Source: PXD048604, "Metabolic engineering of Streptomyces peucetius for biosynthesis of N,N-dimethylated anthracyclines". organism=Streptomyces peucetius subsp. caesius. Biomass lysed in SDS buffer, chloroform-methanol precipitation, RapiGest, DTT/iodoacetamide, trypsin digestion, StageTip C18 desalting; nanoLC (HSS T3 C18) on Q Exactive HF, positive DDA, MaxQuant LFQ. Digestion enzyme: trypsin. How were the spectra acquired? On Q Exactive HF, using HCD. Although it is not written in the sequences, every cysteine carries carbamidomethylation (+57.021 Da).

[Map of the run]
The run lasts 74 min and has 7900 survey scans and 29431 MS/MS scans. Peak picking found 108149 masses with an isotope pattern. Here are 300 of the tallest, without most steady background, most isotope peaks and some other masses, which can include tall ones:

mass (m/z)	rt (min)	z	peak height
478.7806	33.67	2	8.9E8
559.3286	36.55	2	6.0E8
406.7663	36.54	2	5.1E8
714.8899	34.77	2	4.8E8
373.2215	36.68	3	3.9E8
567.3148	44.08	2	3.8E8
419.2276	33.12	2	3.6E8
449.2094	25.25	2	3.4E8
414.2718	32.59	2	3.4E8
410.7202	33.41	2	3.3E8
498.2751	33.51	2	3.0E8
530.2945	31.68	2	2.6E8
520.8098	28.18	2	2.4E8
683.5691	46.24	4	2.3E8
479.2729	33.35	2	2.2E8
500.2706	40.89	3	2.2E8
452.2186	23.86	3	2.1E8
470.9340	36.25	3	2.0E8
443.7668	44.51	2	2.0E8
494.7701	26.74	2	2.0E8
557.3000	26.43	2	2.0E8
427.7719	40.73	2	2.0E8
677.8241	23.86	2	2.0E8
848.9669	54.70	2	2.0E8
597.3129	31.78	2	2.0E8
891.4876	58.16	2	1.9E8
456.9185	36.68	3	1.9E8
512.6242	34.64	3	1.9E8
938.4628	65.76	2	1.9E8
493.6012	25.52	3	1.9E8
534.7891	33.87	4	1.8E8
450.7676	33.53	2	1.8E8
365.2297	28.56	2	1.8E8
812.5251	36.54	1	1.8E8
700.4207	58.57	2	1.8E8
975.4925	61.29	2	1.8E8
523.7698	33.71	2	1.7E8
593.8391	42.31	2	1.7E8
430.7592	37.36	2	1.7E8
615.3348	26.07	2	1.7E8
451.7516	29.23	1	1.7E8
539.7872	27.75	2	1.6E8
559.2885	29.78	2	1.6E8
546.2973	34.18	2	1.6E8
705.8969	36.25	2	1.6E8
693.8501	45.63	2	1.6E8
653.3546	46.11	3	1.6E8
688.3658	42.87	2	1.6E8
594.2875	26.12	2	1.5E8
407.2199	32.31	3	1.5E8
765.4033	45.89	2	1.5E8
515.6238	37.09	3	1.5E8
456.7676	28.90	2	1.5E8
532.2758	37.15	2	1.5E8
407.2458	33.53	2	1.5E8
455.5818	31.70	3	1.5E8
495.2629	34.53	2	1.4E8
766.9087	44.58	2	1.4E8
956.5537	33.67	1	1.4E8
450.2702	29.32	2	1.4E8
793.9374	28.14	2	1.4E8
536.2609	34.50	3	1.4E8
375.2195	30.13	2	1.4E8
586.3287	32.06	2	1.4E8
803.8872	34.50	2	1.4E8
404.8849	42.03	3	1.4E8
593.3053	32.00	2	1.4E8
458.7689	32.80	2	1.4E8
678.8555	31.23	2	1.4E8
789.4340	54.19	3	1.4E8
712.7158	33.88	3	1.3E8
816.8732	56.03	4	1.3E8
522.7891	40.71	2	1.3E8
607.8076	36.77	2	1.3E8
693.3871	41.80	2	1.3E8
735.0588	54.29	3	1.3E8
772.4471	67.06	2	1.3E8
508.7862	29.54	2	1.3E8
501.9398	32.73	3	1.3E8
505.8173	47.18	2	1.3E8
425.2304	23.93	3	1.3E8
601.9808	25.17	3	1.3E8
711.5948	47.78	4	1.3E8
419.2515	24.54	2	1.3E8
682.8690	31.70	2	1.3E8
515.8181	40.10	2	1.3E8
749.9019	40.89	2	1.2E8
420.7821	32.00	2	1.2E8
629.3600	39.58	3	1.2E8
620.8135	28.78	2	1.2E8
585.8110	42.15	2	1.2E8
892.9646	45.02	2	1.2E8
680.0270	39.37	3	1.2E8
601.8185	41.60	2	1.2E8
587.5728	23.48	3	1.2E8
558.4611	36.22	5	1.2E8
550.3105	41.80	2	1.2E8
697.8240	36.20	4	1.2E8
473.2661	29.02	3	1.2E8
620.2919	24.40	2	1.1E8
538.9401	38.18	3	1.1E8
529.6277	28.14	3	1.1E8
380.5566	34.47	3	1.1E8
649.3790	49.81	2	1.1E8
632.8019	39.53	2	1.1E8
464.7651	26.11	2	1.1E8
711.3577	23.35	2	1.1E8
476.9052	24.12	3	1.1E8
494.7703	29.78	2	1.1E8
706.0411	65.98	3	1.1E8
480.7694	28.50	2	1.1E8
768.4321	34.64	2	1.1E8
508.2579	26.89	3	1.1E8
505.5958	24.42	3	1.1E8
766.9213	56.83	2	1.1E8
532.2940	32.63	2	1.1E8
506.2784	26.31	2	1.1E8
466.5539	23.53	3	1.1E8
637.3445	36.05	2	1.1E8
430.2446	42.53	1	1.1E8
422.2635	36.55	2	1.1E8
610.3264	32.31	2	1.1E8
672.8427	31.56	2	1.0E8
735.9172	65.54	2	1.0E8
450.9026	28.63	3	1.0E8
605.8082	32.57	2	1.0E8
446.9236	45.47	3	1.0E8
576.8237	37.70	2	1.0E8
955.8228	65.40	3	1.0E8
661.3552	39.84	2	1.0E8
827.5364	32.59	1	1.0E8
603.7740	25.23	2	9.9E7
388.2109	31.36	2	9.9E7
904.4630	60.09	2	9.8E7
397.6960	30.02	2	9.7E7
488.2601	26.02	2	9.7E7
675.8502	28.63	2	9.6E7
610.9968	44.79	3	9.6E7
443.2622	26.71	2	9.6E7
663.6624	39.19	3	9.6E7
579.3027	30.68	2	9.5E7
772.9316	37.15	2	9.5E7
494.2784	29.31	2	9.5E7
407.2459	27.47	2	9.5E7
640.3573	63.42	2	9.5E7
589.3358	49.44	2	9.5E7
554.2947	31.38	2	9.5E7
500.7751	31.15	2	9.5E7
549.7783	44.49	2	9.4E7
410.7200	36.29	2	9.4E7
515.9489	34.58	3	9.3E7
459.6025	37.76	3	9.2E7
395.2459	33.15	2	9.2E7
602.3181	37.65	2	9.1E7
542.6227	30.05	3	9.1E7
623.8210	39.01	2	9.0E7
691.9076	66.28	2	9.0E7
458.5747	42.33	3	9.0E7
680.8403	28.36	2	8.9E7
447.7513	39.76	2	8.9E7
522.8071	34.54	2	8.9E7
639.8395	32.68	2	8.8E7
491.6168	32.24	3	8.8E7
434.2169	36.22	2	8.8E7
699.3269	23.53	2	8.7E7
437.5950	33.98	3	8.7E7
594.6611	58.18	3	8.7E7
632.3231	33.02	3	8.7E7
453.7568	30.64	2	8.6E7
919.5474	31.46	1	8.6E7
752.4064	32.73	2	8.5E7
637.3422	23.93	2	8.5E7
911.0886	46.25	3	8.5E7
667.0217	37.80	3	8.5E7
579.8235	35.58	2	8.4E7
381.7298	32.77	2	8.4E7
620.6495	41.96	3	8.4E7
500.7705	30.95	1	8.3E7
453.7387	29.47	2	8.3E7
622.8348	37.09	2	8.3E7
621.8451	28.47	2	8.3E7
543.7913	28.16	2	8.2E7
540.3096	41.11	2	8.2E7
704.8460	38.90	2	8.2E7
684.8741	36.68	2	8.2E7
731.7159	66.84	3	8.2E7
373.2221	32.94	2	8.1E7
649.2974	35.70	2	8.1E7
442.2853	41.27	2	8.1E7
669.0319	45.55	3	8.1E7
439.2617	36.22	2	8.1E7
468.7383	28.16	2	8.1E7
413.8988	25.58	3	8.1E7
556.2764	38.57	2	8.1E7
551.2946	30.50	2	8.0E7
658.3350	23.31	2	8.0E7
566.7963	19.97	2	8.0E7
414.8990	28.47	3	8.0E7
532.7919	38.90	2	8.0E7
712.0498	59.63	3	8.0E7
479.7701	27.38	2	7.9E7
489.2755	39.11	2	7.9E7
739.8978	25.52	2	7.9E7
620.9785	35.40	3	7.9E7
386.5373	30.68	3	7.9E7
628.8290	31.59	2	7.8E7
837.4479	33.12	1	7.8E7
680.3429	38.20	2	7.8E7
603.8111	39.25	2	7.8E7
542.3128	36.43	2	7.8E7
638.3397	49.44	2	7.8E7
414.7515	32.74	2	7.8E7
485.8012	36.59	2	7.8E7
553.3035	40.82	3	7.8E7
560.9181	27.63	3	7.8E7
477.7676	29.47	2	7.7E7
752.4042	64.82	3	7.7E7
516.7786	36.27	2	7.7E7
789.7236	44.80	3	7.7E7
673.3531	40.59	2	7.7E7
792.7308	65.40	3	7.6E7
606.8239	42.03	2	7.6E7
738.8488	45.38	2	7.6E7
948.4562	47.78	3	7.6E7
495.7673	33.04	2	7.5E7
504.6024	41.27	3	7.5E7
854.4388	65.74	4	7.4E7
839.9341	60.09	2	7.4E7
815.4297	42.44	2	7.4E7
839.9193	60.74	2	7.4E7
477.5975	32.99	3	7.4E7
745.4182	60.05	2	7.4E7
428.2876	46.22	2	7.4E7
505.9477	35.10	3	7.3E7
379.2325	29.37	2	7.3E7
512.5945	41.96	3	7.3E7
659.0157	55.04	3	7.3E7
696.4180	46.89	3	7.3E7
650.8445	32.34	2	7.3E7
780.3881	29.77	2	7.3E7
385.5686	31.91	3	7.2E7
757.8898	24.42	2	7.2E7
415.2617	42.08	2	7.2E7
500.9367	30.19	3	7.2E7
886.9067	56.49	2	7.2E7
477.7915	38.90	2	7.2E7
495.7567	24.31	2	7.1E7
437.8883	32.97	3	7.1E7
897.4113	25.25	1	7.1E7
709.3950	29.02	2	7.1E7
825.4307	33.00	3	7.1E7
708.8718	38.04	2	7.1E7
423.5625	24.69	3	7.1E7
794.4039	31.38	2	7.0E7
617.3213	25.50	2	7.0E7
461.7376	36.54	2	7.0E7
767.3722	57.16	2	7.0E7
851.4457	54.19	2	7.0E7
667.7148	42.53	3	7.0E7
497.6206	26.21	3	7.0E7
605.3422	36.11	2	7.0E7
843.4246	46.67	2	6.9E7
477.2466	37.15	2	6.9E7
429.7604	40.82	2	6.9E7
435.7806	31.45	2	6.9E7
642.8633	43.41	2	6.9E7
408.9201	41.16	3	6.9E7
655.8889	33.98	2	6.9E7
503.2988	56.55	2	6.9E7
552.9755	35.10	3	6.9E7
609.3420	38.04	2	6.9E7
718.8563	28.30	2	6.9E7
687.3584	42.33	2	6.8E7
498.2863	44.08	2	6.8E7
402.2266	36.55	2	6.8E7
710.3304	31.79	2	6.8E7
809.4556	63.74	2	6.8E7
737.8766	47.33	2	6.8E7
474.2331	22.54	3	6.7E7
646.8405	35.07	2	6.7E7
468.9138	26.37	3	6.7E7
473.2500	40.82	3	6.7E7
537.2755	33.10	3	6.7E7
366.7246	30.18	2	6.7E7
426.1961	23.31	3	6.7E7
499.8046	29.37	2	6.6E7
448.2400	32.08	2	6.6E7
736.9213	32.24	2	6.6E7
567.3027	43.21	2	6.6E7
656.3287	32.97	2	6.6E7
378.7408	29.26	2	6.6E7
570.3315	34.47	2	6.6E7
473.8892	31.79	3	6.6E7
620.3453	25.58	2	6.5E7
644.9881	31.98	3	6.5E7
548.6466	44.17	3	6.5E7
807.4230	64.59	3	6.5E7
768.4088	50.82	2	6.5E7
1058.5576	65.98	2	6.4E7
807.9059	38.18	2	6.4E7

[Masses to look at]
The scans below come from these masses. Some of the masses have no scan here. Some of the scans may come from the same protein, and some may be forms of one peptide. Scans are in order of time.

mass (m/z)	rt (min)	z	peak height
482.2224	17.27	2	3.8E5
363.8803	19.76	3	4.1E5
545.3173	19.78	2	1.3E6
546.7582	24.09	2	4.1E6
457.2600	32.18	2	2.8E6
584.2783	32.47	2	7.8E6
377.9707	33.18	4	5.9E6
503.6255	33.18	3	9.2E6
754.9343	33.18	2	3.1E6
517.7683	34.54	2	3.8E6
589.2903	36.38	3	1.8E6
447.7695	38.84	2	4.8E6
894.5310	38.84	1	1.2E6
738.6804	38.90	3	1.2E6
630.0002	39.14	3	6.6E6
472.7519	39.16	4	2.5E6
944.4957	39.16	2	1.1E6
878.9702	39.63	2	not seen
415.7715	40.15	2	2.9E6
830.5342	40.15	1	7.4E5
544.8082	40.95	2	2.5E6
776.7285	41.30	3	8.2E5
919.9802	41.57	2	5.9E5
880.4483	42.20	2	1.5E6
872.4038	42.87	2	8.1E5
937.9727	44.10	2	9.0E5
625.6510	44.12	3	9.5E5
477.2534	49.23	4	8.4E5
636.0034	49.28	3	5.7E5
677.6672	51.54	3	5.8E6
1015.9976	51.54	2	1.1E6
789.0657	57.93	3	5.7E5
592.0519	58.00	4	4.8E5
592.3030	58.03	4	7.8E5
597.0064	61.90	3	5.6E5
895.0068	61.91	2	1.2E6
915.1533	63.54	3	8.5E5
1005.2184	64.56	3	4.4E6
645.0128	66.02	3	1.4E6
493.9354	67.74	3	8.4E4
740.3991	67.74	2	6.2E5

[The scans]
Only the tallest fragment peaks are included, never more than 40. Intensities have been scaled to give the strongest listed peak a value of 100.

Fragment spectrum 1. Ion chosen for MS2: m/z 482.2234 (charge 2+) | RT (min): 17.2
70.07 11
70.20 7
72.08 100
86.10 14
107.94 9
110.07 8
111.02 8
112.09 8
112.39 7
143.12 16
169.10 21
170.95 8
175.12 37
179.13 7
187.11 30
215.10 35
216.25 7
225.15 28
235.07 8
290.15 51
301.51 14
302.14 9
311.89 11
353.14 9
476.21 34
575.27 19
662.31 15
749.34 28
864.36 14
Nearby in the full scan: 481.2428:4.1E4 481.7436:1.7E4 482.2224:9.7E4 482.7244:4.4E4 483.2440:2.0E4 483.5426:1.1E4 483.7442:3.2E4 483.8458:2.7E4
Peaks accounted for:
175.12,y1 +R
290.15,y2 +D
476.21,y4 +AD
575.27,y5 +V
662.31,y6 +S
749.34,y7 +S
864.36,y8 +D
215.10,b2 +VD
302.14,b3 +S
187.11,a2
72.08,imm(V)
112.09,imm(R-NH3)
Top candidate: VDSSVADDR
Assignment confidence: secure

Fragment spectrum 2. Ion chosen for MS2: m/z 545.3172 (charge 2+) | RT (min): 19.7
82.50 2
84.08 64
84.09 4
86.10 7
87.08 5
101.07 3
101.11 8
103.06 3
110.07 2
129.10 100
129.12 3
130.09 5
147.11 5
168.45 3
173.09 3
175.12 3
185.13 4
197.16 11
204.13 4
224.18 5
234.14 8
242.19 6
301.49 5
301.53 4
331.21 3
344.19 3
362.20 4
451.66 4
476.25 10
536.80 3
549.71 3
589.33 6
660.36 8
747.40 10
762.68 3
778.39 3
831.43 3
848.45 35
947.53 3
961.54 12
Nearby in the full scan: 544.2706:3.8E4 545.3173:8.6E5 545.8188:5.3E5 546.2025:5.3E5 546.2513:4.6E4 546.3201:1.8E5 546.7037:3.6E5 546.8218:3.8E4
Peaks accounted for:
147.11,y1 +K
234.14,y2 +S
362.20,y3 +Q
476.25,y4 +N
589.33,y5 +L
660.36,y6 +A
747.40,y7 +S
848.45,y8 +T
961.54,y9 +I
242.19,b2 +KI
129.10,y1-H2O
130.09,y1-NH3
344.19,y3-H2O
831.43,y8-NH3
224.18,b2-H2O
101.11,a1
536.80,parent-NH3^2+
84.08,imm(K-NH3)
86.10,imm(L/I)
101.07,imm(Q)
Top candidate: KITSALNQSK
Assignment confidence: secure

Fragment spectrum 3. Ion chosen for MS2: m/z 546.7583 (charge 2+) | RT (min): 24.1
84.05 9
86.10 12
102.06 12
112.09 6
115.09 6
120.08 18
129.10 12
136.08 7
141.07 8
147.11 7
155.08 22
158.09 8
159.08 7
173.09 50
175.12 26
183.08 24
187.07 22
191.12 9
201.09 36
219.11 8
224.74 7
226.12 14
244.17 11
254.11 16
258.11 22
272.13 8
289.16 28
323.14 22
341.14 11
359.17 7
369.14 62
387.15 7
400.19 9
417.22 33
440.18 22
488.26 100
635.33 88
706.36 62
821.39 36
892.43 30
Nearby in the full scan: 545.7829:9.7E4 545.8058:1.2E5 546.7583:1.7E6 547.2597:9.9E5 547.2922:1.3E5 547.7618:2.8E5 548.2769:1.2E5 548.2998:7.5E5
Peaks accounted for:
175.12,y1 +R
289.16,y3 +GG
417.22,y4 +Q
488.26,y5 +A
635.33,y6 +F
706.36,y7 +A
821.39,y8 +D
892.43,y9 +A
201.09,b2 +EA
387.15,b4 +AD
158.09,y1-NH3
400.19,y4-NH3
183.08,b2-H2O
254.11,b3-H2O
369.14,b4-H2O
440.18,b5-H2O
102.06,a1
173.09,a2
159.08,internal-AD-CO
187.07,internal-AD
191.12,internal-AF-CO
219.11,internal-AF
258.11,internal-AAD
84.05,imm(E-H2O)
112.09,imm(R-NH3)
120.08,imm(F)
Top candidate: EAADAFAQGGR
Assignment confidence: secure

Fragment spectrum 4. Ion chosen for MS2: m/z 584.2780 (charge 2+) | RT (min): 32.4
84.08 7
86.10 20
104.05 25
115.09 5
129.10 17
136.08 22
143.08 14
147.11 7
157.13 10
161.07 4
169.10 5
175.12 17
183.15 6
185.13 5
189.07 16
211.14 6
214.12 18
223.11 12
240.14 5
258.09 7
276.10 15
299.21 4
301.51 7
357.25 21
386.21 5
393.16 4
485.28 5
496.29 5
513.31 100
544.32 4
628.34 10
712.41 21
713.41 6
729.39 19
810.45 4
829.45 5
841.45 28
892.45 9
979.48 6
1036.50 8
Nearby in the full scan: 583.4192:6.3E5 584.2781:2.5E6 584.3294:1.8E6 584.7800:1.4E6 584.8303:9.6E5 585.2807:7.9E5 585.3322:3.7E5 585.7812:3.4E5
Peaks accounted for:
175.12,y1 +R
513.31,y5
628.34,y6 +D
729.39,y7 +T
892.45,y8 +Y
979.48,y9 +S
1036.50,y10 +G
189.07,b2 +MG
276.10,b3 +S
496.29,y5-NH3
258.09,b3-H2O
161.07,a2
169.10,internal-PA
86.10,imm(L/I)
104.05,imm(M)
136.08,imm(Y)
Top candidate: MGSYTDPAGIR
Assignment confidence: secure

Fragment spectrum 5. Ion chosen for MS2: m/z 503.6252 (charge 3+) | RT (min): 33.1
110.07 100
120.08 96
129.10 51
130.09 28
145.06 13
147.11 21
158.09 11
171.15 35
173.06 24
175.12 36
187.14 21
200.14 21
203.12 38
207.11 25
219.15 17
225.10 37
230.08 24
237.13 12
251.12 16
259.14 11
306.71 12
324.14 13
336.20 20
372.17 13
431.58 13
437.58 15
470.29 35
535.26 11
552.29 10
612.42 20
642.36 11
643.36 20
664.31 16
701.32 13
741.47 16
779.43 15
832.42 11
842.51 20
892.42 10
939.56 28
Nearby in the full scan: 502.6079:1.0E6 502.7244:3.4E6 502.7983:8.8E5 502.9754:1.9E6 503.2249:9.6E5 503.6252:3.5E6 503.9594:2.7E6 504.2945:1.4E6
Peaks accounted for:
147.11,y1 +K
612.42,y5
306.71,y5^2+
741.47,y6 +E
842.51,y7 +T
939.56,y8 +P
470.29,y8^2+
437.58,y11^3+ +HSF
336.20,b3 +VVH
129.10,y1-H2O
130.09,y1-NH3
203.12,b4-H2O^2+
552.29,b5-H2O
171.15,a2
225.10,internal-HS
237.13,internal-VH
372.17,internal-HSF
110.07,imm(H)
120.08,imm(F)
Top candidate: VVHSFPTEIRPVK
Assignment confidence: secure

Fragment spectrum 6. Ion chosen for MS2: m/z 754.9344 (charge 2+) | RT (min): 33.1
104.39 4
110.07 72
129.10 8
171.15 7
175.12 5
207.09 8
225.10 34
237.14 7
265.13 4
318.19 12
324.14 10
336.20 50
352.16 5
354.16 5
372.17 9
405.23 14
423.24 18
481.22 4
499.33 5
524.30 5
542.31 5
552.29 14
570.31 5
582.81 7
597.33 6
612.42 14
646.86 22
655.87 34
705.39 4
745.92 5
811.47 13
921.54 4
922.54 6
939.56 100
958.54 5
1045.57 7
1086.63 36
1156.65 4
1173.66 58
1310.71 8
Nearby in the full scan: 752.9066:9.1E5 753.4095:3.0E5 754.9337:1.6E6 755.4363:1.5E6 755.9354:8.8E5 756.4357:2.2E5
Same neutral mass as scan 5, at another charge and at about the same time. Recurring here: that scan's b3, y5 and y8.
Peaks accounted for:
499.33,y4
612.42,y5 +I
939.56,y8 +PTE
1086.63,y9 +F
1173.66,y10 +S
1310.71,y11 +H
655.87,y11^2+
705.39,y12^2+ +V
336.20,b3 +VVH
423.24,b4 +S
570.31,b5 +F
129.10,y1-H2O
921.54,y8-H2O
922.54,y8-NH3
1156.65,y10-NH3
646.86,y11-H2O^2+
318.19,b3-H2O
405.23,b4-H2O
552.29,b5-H2O
171.15,a2
542.31,a5
745.92,parent-H2O^2+
207.09,internal-HS-H2O
225.10,internal-HS
237.14,internal-VH
354.16,internal-HSF-H2O
372.17,internal-HSF
597.33,internal-PTEIR
110.07,imm(H)
Top candidate: VVHSFPTEIRPVK
Assignment confidence: secure

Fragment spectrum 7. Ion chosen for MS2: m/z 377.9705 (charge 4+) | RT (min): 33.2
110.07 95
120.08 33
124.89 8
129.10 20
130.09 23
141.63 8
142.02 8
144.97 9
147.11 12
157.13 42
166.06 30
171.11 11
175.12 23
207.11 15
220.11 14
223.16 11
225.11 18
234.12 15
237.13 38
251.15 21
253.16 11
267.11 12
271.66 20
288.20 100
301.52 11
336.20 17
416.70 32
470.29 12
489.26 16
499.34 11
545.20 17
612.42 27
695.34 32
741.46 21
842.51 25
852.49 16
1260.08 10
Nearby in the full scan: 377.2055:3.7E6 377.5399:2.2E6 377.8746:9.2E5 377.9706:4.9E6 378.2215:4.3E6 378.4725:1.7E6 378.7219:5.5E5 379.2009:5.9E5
Same neutral mass as scan 5, at another charge and at about the same time. The peaks in common include scan 5's b3, y1, y5, y6, y7 and y8^2+.
Peaks accounted for:
147.11,y1 +K
499.34,y4 +RPV
612.42,y5 +I
741.46,y6 +E
842.51,y7 +T
470.29,y8^2+ +P
336.20,b3 +VVH
129.10,y1-H2O
130.09,y1-NH3
110.07,imm(H)
120.08,imm(F)
Top candidate: VVHSFPTEIRPVK
Assignment confidence: probable

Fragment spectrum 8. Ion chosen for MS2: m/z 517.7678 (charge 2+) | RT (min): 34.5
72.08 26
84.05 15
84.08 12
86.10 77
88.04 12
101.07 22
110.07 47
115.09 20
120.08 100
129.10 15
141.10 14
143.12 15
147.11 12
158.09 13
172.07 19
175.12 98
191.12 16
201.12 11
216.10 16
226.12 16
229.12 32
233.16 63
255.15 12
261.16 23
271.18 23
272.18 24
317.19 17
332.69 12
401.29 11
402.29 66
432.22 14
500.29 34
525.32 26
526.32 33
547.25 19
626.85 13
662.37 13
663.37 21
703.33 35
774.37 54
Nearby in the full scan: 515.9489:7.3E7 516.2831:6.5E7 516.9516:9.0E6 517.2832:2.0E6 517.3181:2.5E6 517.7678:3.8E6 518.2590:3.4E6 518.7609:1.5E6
Peaks accounted for:
175.12,y1 +R
317.19,y3 +AA
432.22,y4 +D
547.25,y5 +D
703.33,y7 +GV
774.37,y8 +A
261.16,b2 +LF
158.09,y1-NH3
233.16,a2
72.08,imm(V)
86.10,imm(L/I)
88.04,imm(D)
120.08,imm(F)
Top candidate: LFAGVDDAAR
Assignment confidence: secure

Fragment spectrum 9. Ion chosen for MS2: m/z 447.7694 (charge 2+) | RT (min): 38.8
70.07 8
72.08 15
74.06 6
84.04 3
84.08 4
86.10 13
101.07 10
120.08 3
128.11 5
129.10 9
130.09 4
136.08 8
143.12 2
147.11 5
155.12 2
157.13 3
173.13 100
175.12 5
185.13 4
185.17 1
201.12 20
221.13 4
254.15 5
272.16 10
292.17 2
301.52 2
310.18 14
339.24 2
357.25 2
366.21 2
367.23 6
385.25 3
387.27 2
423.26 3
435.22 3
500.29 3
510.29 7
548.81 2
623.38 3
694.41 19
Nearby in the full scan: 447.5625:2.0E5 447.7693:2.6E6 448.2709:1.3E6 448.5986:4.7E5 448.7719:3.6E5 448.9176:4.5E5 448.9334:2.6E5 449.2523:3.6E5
Peaks accounted for:
147.11,y1 +K
310.18,y2 +Y
423.26,y3 +L
510.29,y4 +S
623.38,y5 +I
694.41,y6 +A
201.12,b2 +TV
272.16,b3 +A
385.25,b4 +I
129.10,y1-H2O
130.09,y1-NH3
292.17,y2-H2O
254.15,b3-H2O
367.23,b4-H2O
74.06,a1
173.13,a2
357.25,a4
157.13,internal-AI-CO
185.13,internal-AI
72.08,imm(V)
84.08,imm(K-NH3)
86.10,imm(L/I)
136.08,imm(Y)
Top candidate: TVAISLYK
Assignment confidence: secure

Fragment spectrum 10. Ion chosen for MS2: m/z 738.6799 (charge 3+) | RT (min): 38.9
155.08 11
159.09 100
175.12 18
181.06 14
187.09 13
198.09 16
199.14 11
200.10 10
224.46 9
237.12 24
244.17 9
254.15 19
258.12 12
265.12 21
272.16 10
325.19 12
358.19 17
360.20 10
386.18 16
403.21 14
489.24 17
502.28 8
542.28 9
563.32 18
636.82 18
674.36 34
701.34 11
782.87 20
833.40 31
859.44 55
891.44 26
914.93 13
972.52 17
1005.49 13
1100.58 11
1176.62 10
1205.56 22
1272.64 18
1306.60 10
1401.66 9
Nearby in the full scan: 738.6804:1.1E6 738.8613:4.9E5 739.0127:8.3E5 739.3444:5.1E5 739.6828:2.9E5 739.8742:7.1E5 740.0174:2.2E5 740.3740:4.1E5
Peaks accounted for:
175.12,y1 +R
360.20,y3 +NA
489.24,y4 +E
674.36,y6 +GK
859.44,y8 +GQ
972.52,y9 +L
1100.58,y10 +Q
1272.64,y12 +GD
636.82,y12^2+
1401.66,y13 +E
701.34,y13^2+
782.87,y14^2+ +Y
833.40,y15^2+ +T
914.93,y16^2+ +Y
200.10,b3 +AGA
386.18,b4 +W
542.28,y10-NH3^2+
358.19,a4
237.12,internal-YT-CO
258.12,internal-AW
265.12,internal-YT
159.09,imm(W)
Top candidate: AGAWYTYEGDQLGQGKENAR
Assignment confidence: secure

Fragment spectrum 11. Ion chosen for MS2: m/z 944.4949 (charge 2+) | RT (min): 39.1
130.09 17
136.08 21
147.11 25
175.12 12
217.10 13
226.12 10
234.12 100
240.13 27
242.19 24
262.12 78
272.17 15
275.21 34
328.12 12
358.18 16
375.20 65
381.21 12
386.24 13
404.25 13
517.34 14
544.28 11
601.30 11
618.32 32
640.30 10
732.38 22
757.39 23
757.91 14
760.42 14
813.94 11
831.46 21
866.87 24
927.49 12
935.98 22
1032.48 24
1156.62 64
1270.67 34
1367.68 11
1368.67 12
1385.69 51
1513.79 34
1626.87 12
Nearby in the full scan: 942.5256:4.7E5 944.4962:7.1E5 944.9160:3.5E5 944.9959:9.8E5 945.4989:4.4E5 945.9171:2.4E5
Peaks accounted for:
147.11,y1 +K
275.21,y2 +K
404.25,y3 +E
517.34,y4 +I
760.42,y6 +NE
831.46,y7 +A
1156.62,y10 +PDL
1270.67,y11 +N
1385.69,y12 +D
1513.79,y13 +K
757.39,y13^2+
1626.87,y14 +L
813.94,y14^2+
262.12,b2 +NF
375.20,b3 +L
618.32,b5 +KD
732.38,b6 +N
130.09,y1-NH3
386.24,y3-H2O
1367.68,y12-H2O
1368.67,y12-NH3
358.18,b3-NH3
601.30,b5-NH3
234.12,a2
935.98,parent-NH3^2+
242.19,internal-LK
640.30,internal-PDLANE
Top candidate: NFLKDNPDLANEIEKK
Assignment confidence: secure

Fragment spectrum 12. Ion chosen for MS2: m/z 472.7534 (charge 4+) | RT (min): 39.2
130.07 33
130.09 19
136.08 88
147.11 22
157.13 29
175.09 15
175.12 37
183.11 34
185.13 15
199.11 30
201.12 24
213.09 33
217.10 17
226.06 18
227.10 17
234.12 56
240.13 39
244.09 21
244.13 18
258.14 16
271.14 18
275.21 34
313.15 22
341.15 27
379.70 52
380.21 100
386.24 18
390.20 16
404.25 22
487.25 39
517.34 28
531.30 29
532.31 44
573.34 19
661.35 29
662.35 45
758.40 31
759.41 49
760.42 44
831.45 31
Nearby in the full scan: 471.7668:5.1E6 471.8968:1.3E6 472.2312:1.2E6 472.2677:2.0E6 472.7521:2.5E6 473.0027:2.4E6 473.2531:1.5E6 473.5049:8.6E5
The same neutral mass as scan 11, at another charge and at about the same time. Shared peaks include that scan's y1, y2, y3, y4, y6 and y7.
Peaks accounted for:
147.11,y1 +K
275.21,y2 +K
404.25,y3 +E
517.34,y4 +I
760.42,y6 +NE
831.45,y7 +A
130.09,y1-NH3
386.24,y3-H2O
234.12,a2
Top candidate: NFLKDNPDLANEIEKK
Assignment confidence: probable

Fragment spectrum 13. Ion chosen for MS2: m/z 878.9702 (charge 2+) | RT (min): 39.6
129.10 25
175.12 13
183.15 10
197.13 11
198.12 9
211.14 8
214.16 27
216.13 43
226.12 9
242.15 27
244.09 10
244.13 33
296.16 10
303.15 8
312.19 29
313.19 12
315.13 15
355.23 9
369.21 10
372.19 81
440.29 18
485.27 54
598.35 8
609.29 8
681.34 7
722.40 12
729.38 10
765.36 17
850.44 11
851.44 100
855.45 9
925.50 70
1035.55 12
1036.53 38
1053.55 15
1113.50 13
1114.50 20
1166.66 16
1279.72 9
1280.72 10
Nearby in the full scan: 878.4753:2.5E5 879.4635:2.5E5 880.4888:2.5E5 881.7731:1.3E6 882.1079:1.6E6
Peaks accounted for: no assignments
Top candidate: unidentified

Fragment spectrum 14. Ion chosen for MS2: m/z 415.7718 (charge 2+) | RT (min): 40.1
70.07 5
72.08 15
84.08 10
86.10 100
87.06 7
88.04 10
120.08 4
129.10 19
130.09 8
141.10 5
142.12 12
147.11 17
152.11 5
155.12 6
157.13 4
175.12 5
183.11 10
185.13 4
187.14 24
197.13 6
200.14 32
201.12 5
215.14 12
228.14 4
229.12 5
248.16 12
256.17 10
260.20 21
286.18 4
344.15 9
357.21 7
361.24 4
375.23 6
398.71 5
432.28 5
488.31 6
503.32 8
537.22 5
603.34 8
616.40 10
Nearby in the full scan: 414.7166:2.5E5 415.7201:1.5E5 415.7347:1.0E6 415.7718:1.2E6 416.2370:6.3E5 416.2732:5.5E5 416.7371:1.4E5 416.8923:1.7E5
Peaks accounted for:
147.11,y1 +K
248.16,y2 +T
361.24,y3 +I
432.28,y4 +A
503.32,y5 +A
616.40,y6 +L
215.14,b2 +LT
129.10,y1-H2O
130.09,y1-NH3
197.13,b2-H2O
187.14,a2
157.13,internal-LA-CO
185.13,internal-LA
256.17,internal-LAA
286.18,internal-TLA
357.21,internal-TLAA
84.08,imm(K-NH3)
86.10,imm(L/I)
Top candidate: LTLAAITK
Assignment confidence: probable

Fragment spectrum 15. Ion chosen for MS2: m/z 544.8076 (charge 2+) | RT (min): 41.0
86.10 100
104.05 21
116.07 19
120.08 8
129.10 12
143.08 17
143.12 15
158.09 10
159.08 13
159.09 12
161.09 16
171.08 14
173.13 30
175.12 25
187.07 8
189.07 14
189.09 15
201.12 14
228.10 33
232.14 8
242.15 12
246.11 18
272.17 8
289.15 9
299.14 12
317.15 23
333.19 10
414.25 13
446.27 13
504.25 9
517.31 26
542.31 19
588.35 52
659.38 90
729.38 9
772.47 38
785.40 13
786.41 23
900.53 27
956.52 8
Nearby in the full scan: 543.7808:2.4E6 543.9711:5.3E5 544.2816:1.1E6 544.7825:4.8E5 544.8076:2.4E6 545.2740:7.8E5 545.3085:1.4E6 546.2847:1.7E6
Peaks accounted for:
175.12,y1 +R
232.14,y2 +G
333.19,y3 +T
446.27,y4 +L
517.31,y5 +A
588.35,y6 +A
659.38,y7 +A
772.47,y8 +L
900.53,y10 +GA
189.09,b2 +ST
246.11,b3 +G
317.15,b4 +A
158.09,y1-NH3
171.08,b2-H2O
228.10,b3-H2O
299.14,b4-H2O
161.09,a2
289.15,a4
143.08,internal-AA
159.08,internal-TG
242.15,internal-GAL
86.10,imm(L/I)
Top candidate: STGALAAALTGR
Assignment confidence: secure

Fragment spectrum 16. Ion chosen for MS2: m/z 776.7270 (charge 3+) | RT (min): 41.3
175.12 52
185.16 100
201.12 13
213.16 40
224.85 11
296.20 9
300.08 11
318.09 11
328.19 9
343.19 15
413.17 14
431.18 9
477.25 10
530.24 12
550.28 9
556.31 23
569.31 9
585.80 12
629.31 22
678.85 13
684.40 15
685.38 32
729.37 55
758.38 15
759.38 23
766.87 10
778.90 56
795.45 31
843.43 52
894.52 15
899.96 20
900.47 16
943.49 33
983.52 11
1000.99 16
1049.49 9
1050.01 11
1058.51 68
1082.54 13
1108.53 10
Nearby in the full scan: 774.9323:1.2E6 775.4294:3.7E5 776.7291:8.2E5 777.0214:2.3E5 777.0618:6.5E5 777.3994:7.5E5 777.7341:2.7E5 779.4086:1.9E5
Peaks accounted for:
175.12,y1 +R
685.38,y6
343.19,y6^2+
550.28,y10^2+
585.80,y11^2+ +A
629.31,y12^2+ +S
678.85,y13^2+ +V
729.37,y14^2+ +T
778.90,y15^2+ +V
843.43,y16^2+ +E
899.96,y17^2+ +L
943.49,y18^2+ +S
1000.99,y19^2+ +D
1058.51,y20^2+ +D
213.16,b2 +LV
328.19,b3 +D
530.24,b5 +DS
185.16,a2
201.12,internal-SL
300.08,internal-DDS-H2O
318.09,internal-DDS
431.18,internal-DDSL
Top candidate: LVDDSLEVTVSAPTTDGRAPER
Assignment confidence: secure

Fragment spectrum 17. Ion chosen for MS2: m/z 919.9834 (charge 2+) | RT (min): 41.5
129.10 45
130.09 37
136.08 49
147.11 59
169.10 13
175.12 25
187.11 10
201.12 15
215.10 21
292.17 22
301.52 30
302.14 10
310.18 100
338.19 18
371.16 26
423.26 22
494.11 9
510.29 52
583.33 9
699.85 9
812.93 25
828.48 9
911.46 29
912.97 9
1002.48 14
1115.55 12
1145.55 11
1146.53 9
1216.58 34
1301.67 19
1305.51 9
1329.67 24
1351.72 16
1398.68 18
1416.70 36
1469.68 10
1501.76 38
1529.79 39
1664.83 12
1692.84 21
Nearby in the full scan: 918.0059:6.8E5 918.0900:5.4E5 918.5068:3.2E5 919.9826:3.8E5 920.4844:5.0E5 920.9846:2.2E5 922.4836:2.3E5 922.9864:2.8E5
Relative to scan 1, the neutral mass is about 875.52 Da heavier. Shared peaks include scan 1's b2 and b3. Shifted by that mass: that scan's y4 to 1351.72 (y12 here).
Peaks accounted for:
147.11,y1 +K
310.18,y2 +Y
423.26,y3 +L
510.29,y4 +S
583.33,y10^2+
1351.72,y12 +AD
812.93,y15^2+ +SSV
215.10,b2 +VD
302.14,b3 +S
1145.55,b11
1216.58,b12 +A
1329.67,b13 +I
1416.70,b14 +S
1529.79,b15 +L
1692.84,b16 +Y
129.10,y1-H2O
130.09,y1-NH3
292.17,y2-H2O
371.16,b4-H2O
1398.68,b14-H2O
699.85,b14-H2O^2+
187.11,a2
1301.67,a13
911.46,parent-NH3^2+
201.12,internal-TV
136.08,imm(Y)
Top candidate: VDSSVADDRTVAISLYK
Assignment confidence: secure

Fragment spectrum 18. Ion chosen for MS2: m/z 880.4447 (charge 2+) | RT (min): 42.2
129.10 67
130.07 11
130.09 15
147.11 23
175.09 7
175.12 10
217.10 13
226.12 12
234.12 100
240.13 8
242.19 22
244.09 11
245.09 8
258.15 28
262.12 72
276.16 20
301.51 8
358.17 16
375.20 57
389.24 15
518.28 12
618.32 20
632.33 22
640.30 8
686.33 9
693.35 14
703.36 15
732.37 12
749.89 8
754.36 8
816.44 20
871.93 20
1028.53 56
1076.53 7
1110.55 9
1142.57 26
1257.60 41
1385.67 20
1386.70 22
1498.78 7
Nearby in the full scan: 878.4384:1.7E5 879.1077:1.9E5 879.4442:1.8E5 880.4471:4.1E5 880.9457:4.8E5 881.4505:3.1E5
Against scan 11, the neutral mass is about 128.10 Da lighter. The peaks in common include scan 11's b2, b3, b5, b6 and y1. Shifted by that mass: that scan's y3 to 276.16 (y2 here), y4 to 389.24 (y3 here), y6 to 632.33 (y5 here), y7 to 703.36 (y6 here), y10 to 1028.53 (y9 here).
Peaks accounted for:
147.11,y1 +K
276.16,y2 +E
389.24,y3 +I
518.28,y4 +E
632.33,y5 +N
703.36,y6 +A
816.44,y7 +L
1028.53,y9 +PD
1142.57,y10 +N
1257.60,y11 +D
693.35,y12^2+ +K
1498.78,y13 +L
749.89,y13^2+
262.12,b2 +NF
375.20,b3 +L
618.32,b5 +KD
732.37,b6 +N
686.33,b12^2+
129.10,y1-H2O
130.09,y1-NH3
258.15,y2-H2O
245.09,b2-NH3
358.17,b3-NH3
1110.55,b10-H2O
234.12,a2
871.93,parent-NH3^2+
242.19,internal-LK
244.09,internal-NE
640.30,internal-PDLANE
Top candidate: NFLKDNPDLANEIEK
Assignment confidence: secure

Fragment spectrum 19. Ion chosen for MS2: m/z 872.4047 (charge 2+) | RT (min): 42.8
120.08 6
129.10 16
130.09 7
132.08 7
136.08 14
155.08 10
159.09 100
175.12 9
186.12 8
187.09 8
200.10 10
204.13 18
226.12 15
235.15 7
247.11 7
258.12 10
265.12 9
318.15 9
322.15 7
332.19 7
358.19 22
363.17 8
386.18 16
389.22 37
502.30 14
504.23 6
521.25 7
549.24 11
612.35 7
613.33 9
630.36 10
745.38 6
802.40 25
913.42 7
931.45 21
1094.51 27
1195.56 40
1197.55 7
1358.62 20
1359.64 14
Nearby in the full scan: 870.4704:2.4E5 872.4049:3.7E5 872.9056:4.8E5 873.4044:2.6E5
Against scan 10, this peptide measures about 470.22 Da lighter. The peaks in common include scan 10's b3 and b4. Moved by the same mass: that scan's y6 to 204.13 (y2 here), y8 to 389.22 (y4 here), y9 to 502.30 (y5 here), y10 to 630.36 (y6 here), y12 to 802.40 (y8 here).
Peaks accounted for:
204.13,y2 +GK
332.19,y3 +Q
389.22,y4 +G
502.30,y5 +L
630.36,y6 +Q
745.38,y7 +D
802.40,y8 +G
931.45,y9 +E
1094.51,y10 +Y
1195.56,y11 +T
1358.62,y12 +Y
200.10,b3 +AGA
386.18,b4 +W
549.24,b5 +Y
129.10,y1-H2O
130.09,y1-NH3
186.12,y2-H2O
613.33,y6-NH3
358.19,a4
521.25,a5
247.11,internal-YT-H2O
258.12,internal-AW
265.12,internal-YT
136.08,imm(Y)
159.09,imm(W)
Top candidate: AGAWYTYEGDQLGQGK
Assignment confidence: secure

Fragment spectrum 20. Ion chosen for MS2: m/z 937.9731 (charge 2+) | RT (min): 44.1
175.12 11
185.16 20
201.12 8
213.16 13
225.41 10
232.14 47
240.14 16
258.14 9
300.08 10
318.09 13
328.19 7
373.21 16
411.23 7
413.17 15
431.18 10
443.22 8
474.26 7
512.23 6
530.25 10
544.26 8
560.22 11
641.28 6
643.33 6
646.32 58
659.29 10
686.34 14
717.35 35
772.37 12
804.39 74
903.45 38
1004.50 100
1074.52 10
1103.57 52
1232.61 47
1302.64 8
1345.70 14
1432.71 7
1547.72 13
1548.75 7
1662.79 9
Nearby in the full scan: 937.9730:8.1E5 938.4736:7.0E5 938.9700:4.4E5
Relative to scan 16, the neutral mass is about 453.23 Da lighter. Recurring here: scan 16's b2, b3, b5 and y1. Shifted by that mass: that scan's y6 to 232.14 (y2 here).
Peaks accounted for:
175.12,y1 +R
232.14,y2 +G
646.32,y6
717.35,y7 +A
804.39,y8 +S
903.45,y9 +V
1004.50,y10 +T
1103.57,y11 +V
1232.61,y12 +E
1345.70,y13 +L
1662.79,y16 +DDS
213.16,b2 +LV
328.19,b3 +D
443.22,b4 +D
530.25,b5 +S
643.33,b6 +L
772.37,b7 +E
512.23,b5-H2O
185.16,a2
201.12,internal-SL
240.14,internal-VSA-H2O
258.14,internal-VSA
300.08,internal-DDS-H2O
318.09,internal-DDS
431.18,internal-DDSL
Top candidate: LVDDSLEVTVSAPTTDGR
Assignment confidence: secure

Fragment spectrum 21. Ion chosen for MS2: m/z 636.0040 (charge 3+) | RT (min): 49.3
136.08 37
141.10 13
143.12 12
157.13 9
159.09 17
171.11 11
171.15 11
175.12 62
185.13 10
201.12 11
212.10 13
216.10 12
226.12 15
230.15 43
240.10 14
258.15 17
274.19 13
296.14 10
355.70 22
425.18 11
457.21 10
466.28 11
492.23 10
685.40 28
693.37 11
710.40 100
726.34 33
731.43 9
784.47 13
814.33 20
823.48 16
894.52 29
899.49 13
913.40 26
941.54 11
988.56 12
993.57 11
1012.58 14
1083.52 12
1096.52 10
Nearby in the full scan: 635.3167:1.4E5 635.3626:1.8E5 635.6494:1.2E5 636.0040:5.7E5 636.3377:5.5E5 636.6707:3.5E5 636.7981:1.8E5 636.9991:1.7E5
Peaks accounted for:
175.12,y1 +R
466.28,y3 +YK
710.40,y5 +PF
355.70,y5^2+
823.48,y6 +L
894.52,y7 +A
993.57,y8 +V
296.14,b3 +GTH
425.18,b4 +E
814.33,b7 +PYE
913.40,b8 +V
457.21,b8^2+
1083.52,b10 +VA
693.37,y5-NH3
143.12,internal-VA-CO
157.13,internal-AL-CO
171.11,internal-VA
185.13,internal-AL
136.08,imm(Y)
Top candidate: GTHEPYEVVALPFYKR
Assignment confidence: secure

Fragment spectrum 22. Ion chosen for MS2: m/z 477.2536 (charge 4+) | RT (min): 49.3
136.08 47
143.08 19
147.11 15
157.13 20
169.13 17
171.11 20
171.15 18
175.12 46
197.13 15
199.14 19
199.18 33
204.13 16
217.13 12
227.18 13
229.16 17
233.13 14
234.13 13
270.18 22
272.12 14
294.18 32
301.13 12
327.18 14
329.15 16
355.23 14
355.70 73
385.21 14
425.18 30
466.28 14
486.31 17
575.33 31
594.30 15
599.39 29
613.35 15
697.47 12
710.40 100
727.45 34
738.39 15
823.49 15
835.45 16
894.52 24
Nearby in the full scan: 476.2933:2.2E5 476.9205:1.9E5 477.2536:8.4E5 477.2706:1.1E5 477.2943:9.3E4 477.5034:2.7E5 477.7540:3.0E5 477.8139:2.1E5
Same neutral mass as scan 21, at another charge and at about the same time. The peaks in common include that scan's b4, y1, y3, y5, y5^2+, y6 and y7.
Peaks accounted for:
175.12,y1 +R
466.28,y3 +YK
613.35,y4 +F
710.40,y5 +P
355.70,y5^2+
823.49,y6 +L
894.52,y7 +A
425.18,b4
270.18,internal-VVA
136.08,imm(Y)
Top candidate: GTHEPYEVVALPFYKR
Assignment confidence: probable

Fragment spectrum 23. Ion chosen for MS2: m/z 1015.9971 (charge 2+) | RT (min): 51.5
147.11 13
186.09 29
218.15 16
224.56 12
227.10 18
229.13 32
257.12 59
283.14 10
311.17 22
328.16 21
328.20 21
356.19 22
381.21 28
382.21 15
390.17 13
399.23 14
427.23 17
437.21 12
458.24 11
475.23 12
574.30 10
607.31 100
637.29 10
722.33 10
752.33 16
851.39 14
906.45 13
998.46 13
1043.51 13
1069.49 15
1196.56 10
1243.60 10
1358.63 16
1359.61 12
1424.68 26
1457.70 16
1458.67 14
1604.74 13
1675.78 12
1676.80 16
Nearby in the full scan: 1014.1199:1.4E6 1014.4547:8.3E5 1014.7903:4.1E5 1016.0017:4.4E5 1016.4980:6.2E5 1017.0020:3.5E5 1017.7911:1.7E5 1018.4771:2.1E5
Peaks accounted for:
147.11,y1 +K
218.15,y2 +A
381.21,y3 +Y
607.31,y5 +PE
722.33,y6 +D
906.45,y8 +AL
1043.51,y9 +H
1243.60,y11 +AE
1358.63,y12 +D
1457.70,y13 +V
1675.78,y15 +AF
186.09,b3 +AGG
257.12,b4 +A
356.19,b5 +V
427.23,b6 +A
574.30,b7 +F
1196.56,b13
1424.68,b15 +LD
229.13,a4
328.20,a5
399.23,a6
227.10,internal-PE
390.17,internal-PEY
437.21,internal-HALD
Top candidate: AGGAVAFVDAEHALDPEYAK
Assignment confidence: secure

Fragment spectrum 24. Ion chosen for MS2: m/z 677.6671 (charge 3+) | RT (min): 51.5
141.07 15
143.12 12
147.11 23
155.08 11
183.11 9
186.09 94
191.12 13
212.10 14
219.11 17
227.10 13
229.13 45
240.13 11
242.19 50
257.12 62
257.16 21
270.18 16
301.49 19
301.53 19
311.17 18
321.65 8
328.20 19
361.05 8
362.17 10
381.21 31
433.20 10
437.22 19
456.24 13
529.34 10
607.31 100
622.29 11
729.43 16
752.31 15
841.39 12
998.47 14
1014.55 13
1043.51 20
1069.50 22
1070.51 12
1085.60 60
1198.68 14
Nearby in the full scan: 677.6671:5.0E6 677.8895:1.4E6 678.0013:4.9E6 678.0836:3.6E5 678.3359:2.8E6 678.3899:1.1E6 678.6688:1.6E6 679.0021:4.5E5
Same neutral mass as scan 23, at another charge and at about the same time. Recurring here: that scan's b3, b4, y1, y3, y5 and y9.
Peaks accounted for:
147.11,y1 +K
381.21,y3 +YA
607.31,y5 +PE
1043.51,y9
622.29,y11^2+ +AE
186.09,b3 +AGG
257.12,b4 +A
229.13,a4
362.17,internal-FVD
437.22,internal-HALD
Top candidate: AGGAVAFVDAEHALDPEYAK
Assignment confidence: probable

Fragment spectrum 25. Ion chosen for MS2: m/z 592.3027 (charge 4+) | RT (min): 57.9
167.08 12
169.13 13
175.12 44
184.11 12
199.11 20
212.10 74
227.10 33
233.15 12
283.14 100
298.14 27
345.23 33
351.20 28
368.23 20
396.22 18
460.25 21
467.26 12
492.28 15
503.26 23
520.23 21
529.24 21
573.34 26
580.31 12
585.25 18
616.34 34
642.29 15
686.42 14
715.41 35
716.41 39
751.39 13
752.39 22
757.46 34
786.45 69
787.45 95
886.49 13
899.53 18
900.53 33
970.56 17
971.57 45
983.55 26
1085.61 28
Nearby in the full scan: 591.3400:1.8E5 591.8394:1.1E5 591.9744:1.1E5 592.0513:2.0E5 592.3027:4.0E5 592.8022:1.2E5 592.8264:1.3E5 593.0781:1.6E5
Peaks accounted for:
175.12,y1 +R
345.23,y3 +GL
460.25,y4 +D
573.34,y5 +L
686.42,y6 +L
757.46,y7 +A
886.49,y8 +E
983.55,y9 +P
492.28,y9^2+
529.24,b9^2+
642.29,b11^2+ +EP
520.23,b9-H2O^2+
585.25,b10-NH3^2+
298.14,internal-PEA
Top candidate: HTSREPFSDEPVPEALLDGLR as its M+1 isotope
Assignment confidence: secure

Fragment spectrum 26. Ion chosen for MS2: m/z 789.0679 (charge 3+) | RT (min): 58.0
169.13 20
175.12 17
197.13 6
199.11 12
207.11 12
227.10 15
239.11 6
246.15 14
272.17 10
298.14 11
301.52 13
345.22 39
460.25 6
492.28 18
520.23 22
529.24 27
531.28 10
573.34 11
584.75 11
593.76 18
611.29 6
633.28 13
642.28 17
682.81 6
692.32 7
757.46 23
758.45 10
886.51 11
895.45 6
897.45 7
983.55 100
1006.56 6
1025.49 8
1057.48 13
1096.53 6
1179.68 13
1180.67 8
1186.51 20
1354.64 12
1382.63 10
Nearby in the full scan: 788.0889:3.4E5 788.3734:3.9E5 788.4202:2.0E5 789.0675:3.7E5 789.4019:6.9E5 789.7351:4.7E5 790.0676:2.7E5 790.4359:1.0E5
Peaks accounted for:
175.12,y1 +R
345.22,y3 +GL
460.25,y4 +D
573.34,y5 +L
757.46,y7 +AL
886.51,y8 +E
983.55,y9 +P
492.28,y9^2+
1179.68,y11 +PV
239.11,b2 +HT
611.29,b5 +SRE
1057.48,b9
529.24,b9^2+
1186.51,b10 +E
593.76,b10^2+
642.28,b11^2+ +P
1382.63,b12 +V
520.23,b9-H2O^2+
584.75,b10-H2O^2+
633.28,b11-H2O^2+
682.81,b12-H2O^2+
1354.64,a12
169.13,internal-PV-CO
197.13,internal-PV
199.11,internal-EP-CO
227.10,internal-EP
298.14,internal-PEA
Top candidate: HTSREPFSDEPVPEALLDGLR
Assignment confidence: secure

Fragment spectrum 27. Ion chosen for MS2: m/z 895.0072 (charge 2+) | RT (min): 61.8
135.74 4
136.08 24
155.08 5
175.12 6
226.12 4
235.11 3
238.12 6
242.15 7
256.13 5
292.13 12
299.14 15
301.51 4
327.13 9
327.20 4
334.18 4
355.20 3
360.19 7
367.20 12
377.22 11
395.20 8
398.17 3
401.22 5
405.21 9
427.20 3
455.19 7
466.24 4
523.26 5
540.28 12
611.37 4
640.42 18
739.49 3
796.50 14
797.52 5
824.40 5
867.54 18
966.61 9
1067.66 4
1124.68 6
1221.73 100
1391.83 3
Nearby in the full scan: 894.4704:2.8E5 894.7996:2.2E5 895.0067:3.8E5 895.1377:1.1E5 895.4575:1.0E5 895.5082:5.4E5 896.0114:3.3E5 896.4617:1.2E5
Peaks accounted for:
175.12,y1 +R
640.42,y6
739.49,y7 +V
796.50,y8 +G
867.54,y9 +A
966.61,y10 +V
1067.66,y11 +T
1124.68,y12 +G
1221.73,y13 +P
611.37,y13^2+
1391.83,y15 +GL
327.13,b2 +YY
398.17,b3 +A
455.19,b4 +G
299.14,a2
427.20,a4
155.08,internal-PG
235.11,internal-YA
238.12,internal-PGT-H2O
242.15,internal-AGL
256.13,internal-PGT
292.13,internal-YAG
327.20,internal-VAGV
355.20,internal-PGTV
405.21,internal-YAGL
136.08,imm(Y)
Top candidate: YYAGLPGTVAGVPALIAR
Assignment confidence: secure

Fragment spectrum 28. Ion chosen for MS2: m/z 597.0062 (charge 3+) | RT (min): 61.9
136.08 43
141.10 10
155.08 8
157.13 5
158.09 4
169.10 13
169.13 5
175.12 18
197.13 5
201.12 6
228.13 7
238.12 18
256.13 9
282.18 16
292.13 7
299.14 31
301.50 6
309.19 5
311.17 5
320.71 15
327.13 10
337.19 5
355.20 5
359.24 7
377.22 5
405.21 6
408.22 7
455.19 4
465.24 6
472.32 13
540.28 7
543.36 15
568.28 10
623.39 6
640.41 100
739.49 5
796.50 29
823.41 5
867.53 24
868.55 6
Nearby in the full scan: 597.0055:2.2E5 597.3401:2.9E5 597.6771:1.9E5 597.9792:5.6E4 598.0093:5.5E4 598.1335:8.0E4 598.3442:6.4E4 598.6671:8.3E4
The same neutral mass as scan 27, in a different charge state and at about the same time. Shared peaks include scan 27's b2, b4, y1, y6, y7, y8 and y9.
Peaks accounted for:
175.12,y1 +R
359.24,y3 +IA
472.32,y4 +L
543.36,y5 +A
640.41,y6 +P
320.71,y6^2+
739.49,y7 +V
796.50,y8 +G
867.53,y9 +A
327.13,b2 +YY
455.19,b4 +AG
568.28,b5 +L
823.41,b8 +PGT
158.09,y1-NH3
623.39,y6-NH3
299.14,a2
540.28,a5
141.10,internal-PA-CO
155.08,internal-PG
169.10,internal-PA
169.13,internal-VP-CO
197.13,internal-VP
201.12,internal-TV
228.13,internal-VAG
238.12,internal-PGT-H2O
256.13,internal-PGT
282.18,internal-PAL
292.13,internal-YAG
355.20,internal-PGTV
405.21,internal-YAGL
136.08,imm(Y)
Top candidate: YYAGLPGTVAGVPALIAR
Assignment confidence: secure

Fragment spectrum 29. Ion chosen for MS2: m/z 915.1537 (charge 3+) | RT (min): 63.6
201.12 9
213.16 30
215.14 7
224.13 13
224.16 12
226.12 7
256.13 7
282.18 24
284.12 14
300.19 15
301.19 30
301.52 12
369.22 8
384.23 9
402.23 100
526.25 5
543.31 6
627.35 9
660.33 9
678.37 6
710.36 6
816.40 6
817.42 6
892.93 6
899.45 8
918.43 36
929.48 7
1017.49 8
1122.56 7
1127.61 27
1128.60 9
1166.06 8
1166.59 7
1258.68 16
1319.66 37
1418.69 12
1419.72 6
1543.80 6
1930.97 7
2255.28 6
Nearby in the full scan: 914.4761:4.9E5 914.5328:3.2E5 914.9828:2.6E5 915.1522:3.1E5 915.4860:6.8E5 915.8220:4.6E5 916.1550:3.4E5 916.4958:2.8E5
Peaks accounted for:
402.23,y4
1319.66,y12
660.33,y12^2+
1122.56,y21^2+
213.16,b2 +VL
300.19,b3 +S
384.23,y4-H2O
282.18,b3-H2O
201.12,internal-LS
256.13,internal-PGT
Top candidate: VLSLSGLDEIGQIVPGKDEIYDPGTK
Assignment confidence: uncertain

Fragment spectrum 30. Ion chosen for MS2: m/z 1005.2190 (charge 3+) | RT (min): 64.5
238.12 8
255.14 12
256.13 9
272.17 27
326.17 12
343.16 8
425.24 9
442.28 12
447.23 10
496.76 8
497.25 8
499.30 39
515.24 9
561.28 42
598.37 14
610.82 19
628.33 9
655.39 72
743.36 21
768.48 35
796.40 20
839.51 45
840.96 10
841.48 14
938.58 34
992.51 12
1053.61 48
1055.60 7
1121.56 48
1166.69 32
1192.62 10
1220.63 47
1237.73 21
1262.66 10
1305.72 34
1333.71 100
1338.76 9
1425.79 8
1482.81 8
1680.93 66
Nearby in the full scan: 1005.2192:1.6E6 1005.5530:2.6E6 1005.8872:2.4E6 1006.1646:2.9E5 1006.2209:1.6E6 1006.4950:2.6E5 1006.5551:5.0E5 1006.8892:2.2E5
Peaks accounted for:
272.17,y2 +PR
442.28,y4 +GL
499.30,y5 +G
598.37,y6 +V
655.39,y7 +G
768.48,y8 +L
839.51,y9 +A
938.58,y10 +V
1053.61,y11 +D
1166.69,y12 +L
1237.73,y13 +A
1338.76,y14 +T
1425.79,y15 +S
1680.93,y18 +PTG
840.96,y18^2+
796.40,b7
447.23,b8^2+ +P
992.51,b9 +V
496.76,b9^2+
1121.56,b10 +E
561.28,b10^2+
1220.63,b11 +V
610.82,b11^2+
1333.71,b12 +I
255.14,y2-NH3
1305.72,a12
238.12,internal-PTG-H2O
256.13,internal-PTG
326.17,internal-EPV
343.16,internal-PTGS
425.24,internal-PVEV
497.25,internal-ERPN
515.24,internal-PTGSTA
Top candidate: LGERPNEPVEVIPTGSTALDVALGVGGLPR
Assignment confidence: secure

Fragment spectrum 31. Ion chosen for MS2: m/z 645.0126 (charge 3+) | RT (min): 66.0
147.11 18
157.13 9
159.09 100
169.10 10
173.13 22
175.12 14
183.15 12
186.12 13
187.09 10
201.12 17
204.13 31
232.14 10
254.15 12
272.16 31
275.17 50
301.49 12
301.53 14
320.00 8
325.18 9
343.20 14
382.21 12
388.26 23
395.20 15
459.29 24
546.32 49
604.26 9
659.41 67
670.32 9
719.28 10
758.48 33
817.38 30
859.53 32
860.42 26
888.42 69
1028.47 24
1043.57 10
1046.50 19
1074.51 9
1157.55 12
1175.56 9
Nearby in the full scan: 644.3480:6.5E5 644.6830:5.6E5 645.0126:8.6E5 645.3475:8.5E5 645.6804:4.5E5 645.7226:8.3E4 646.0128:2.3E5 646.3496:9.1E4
Peaks accounted for:
147.11,y1 +K
204.13,y2 +G
275.17,y3 +A
388.26,y4 +L
459.29,y5 +A
546.32,y6 +S
659.41,y7 +L
758.48,y8 +V
859.53,y9 +T
169.10,b2 +AP
670.32,b6
817.38,b7 +F
888.42,b8 +A
1074.51,b9 +W
1175.56,b10 +T
186.12,y2-H2O
1157.55,b10-H2O
860.42,a8
1046.50,a9
173.13,internal-TV-CO
201.12,internal-TV
254.15,internal-LSA-H2O
272.16,internal-LSA
343.20,internal-SALA
159.09,imm(W)
Top candidate: APERDTFAWTVLSALAGK
Assignment confidence: secure

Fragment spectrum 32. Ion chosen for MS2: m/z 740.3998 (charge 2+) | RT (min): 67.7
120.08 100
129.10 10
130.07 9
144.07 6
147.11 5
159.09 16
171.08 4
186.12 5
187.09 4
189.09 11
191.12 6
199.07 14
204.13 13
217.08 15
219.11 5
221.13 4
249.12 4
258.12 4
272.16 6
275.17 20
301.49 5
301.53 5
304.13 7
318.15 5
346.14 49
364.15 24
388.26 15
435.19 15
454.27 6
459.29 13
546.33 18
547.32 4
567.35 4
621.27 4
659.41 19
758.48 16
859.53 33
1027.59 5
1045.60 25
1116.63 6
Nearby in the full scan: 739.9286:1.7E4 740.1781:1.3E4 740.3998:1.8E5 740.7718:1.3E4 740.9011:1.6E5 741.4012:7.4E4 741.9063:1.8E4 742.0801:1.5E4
Against scan 31, the neutral mass is about 453.23 Da lighter. The peaks in common include scan 31's y2, y3, y4, y5, y6, y7, y8 and y9. Shifted by that mass: that scan's b6 to 217.08 (b2 here), b7 to 364.15 (b3 here), b8 to 435.19 (b4 here), b9 to 621.27 (b5 here).
Peaks accounted for:
147.11,y1 +K
204.13,y2 +G
275.17,y3 +A
388.26,y4 +L
459.29,y5 +A
546.33,y6 +S
659.41,y7 +L
758.48,y8 +V
859.53,y9 +T
1045.60,y10 +W
1116.63,y11 +A
217.08,b2 +DT
364.15,b3 +F
435.19,b4 +A
621.27,b5 +W
129.10,y1-H2O
186.12,y2-H2O
1027.59,y10-H2O
199.07,b2-H2O
346.14,b3-H2O
189.09,a2
191.12,internal-FA-CO
219.11,internal-FA
221.13,internal-TF-CO
249.12,internal-TF
258.12,internal-AW
272.16,internal-LSA
120.08,imm(F)
159.09,imm(W)
Top candidate: DTFAWTVLSALAGK
Assignment confidence: secure

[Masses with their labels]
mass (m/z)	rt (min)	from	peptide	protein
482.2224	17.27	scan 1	VDSSVADDR	Anti-sigma regulatory factor (A0ABY6IDR0)
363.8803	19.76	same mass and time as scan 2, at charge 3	KITSALNQSK	recA
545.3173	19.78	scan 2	KITSALNQSK	recA
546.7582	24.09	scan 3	EAADAFAQGGR	GatB/YqeY domain-containing protein (A0ABY6IC18)
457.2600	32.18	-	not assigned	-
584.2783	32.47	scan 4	MGSYTDPAGIR	-
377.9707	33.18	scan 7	VVHSFPTEIRPVK	-
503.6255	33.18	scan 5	VVHSFPTEIRPVK	-
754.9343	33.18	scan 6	VVHSFPTEIRPVK	-
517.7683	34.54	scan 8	LFAGVDDAAR	-
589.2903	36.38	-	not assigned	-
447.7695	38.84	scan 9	TVAISLYK	Anti-sigma regulatory factor (A0ABY6IDR0)
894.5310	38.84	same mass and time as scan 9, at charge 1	TVAISLYK	Anti-sigma regulatory factor (A0ABY6IDR0)
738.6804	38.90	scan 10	AGAWYTYEGDQLGQGKENAR	recA
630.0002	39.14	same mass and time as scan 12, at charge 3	NFLKDNPDLANEIEKK	recA
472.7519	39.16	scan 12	NFLKDNPDLANEIEKK	recA
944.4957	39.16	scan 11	NFLKDNPDLANEIEKK	recA
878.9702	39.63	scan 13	not assigned	-
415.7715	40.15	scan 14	LTLAAITK	GatB/YqeY domain-containing protein (A0ABY6IC18)
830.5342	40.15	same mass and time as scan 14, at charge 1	LTLAAITK	GatB/YqeY domain-containing protein (A0ABY6IC18)
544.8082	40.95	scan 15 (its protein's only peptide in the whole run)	STGALAAALTGR	Pyridoxal 5'-phosphate synthase (A0ABY6I7Q3) (rests on one peptide)
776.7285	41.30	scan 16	LVDDSLEVTVSAPTTDGRAPER	Anti-sigma regulatory factor (A0ABY6IDR0)
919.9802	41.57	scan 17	VDSSVADDRTVAISLYK	Anti-sigma regulatory factor (A0ABY6IDR0)
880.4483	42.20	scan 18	NFLKDNPDLANEIEK	recA
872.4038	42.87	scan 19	AGAWYTYEGDQLGQGK	recA
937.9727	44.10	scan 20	LVDDSLEVTVSAPTTDGR	Anti-sigma regulatory factor (A0ABY6IDR0)
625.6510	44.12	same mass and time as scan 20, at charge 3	LVDDSLEVTVSAPTTDGR	Anti-sigma regulatory factor (A0ABY6IDR0)
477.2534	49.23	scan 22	GTHEPYEVVALPFYKR	gcvT
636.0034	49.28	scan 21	GTHEPYEVVALPFYKR	gcvT
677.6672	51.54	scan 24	AGGAVAFVDAEHALDPEYAK	recA
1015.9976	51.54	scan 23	AGGAVAFVDAEHALDPEYAK	recA
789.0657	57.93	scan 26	HTSREPFSDEPVPEALLDGLR	-
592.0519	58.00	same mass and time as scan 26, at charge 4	HTSREPFSDEPVPEALLDGLR	-
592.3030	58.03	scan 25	HTSREPFSDEPVPEALLDGLR as its M+1 isotope	-
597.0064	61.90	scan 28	YYAGLPGTVAGVPALIAR	gcvT
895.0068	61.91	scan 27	YYAGLPGTVAGVPALIAR	gcvT
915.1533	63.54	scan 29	VLSLSGLDEIGQIVPGKDEIYDPGTK (uncertain)	-
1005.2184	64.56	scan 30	LGERPNEPVEVIPTGSTALDVALGVGGLPR	recA
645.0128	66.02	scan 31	APERDTFAWTVLSALAGK	Anti-sigma regulatory factor (A0ABY6IDR0)
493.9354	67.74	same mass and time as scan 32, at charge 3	DTFAWTVLSALAGK	Anti-sigma regulatory factor (A0ABY6IDR0)
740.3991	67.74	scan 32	DTFAWTVLSALAGK	Anti-sigma regulatory factor (A0ABY6IDR0)

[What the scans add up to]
- Scans 1, 9, 16, 17, 20, 31 and 32: 7 peptides of Anti-sigma regulatory factor (OGH68_24530, A0ABY6IDR0). These scans cover residues 76-128 of its 137 residues.
- Scans 2, 10, 11, 12, 18, 19, 23, 24 and 30: 7 peptides of Protein RecA (recA, A0ABY6IDK2). These scans cover residues 29-58, 86-105, 177-186 and 287-322 of its 374 residues.
- Scans 3 and 14: 2 peptides of GatB/YqeY domain-containing protein (OGH68_20005, A0ABY6IC18). These scans cover residues 29-36 and 65-75 of its 154 residues.
- Scans 21, 22, 27 and 28: 2 peptides of Aminomethyltransferase (gcvT, A0ABY6IFS1). These scans cover residues 172-189 and 354-369 of its 371 residues.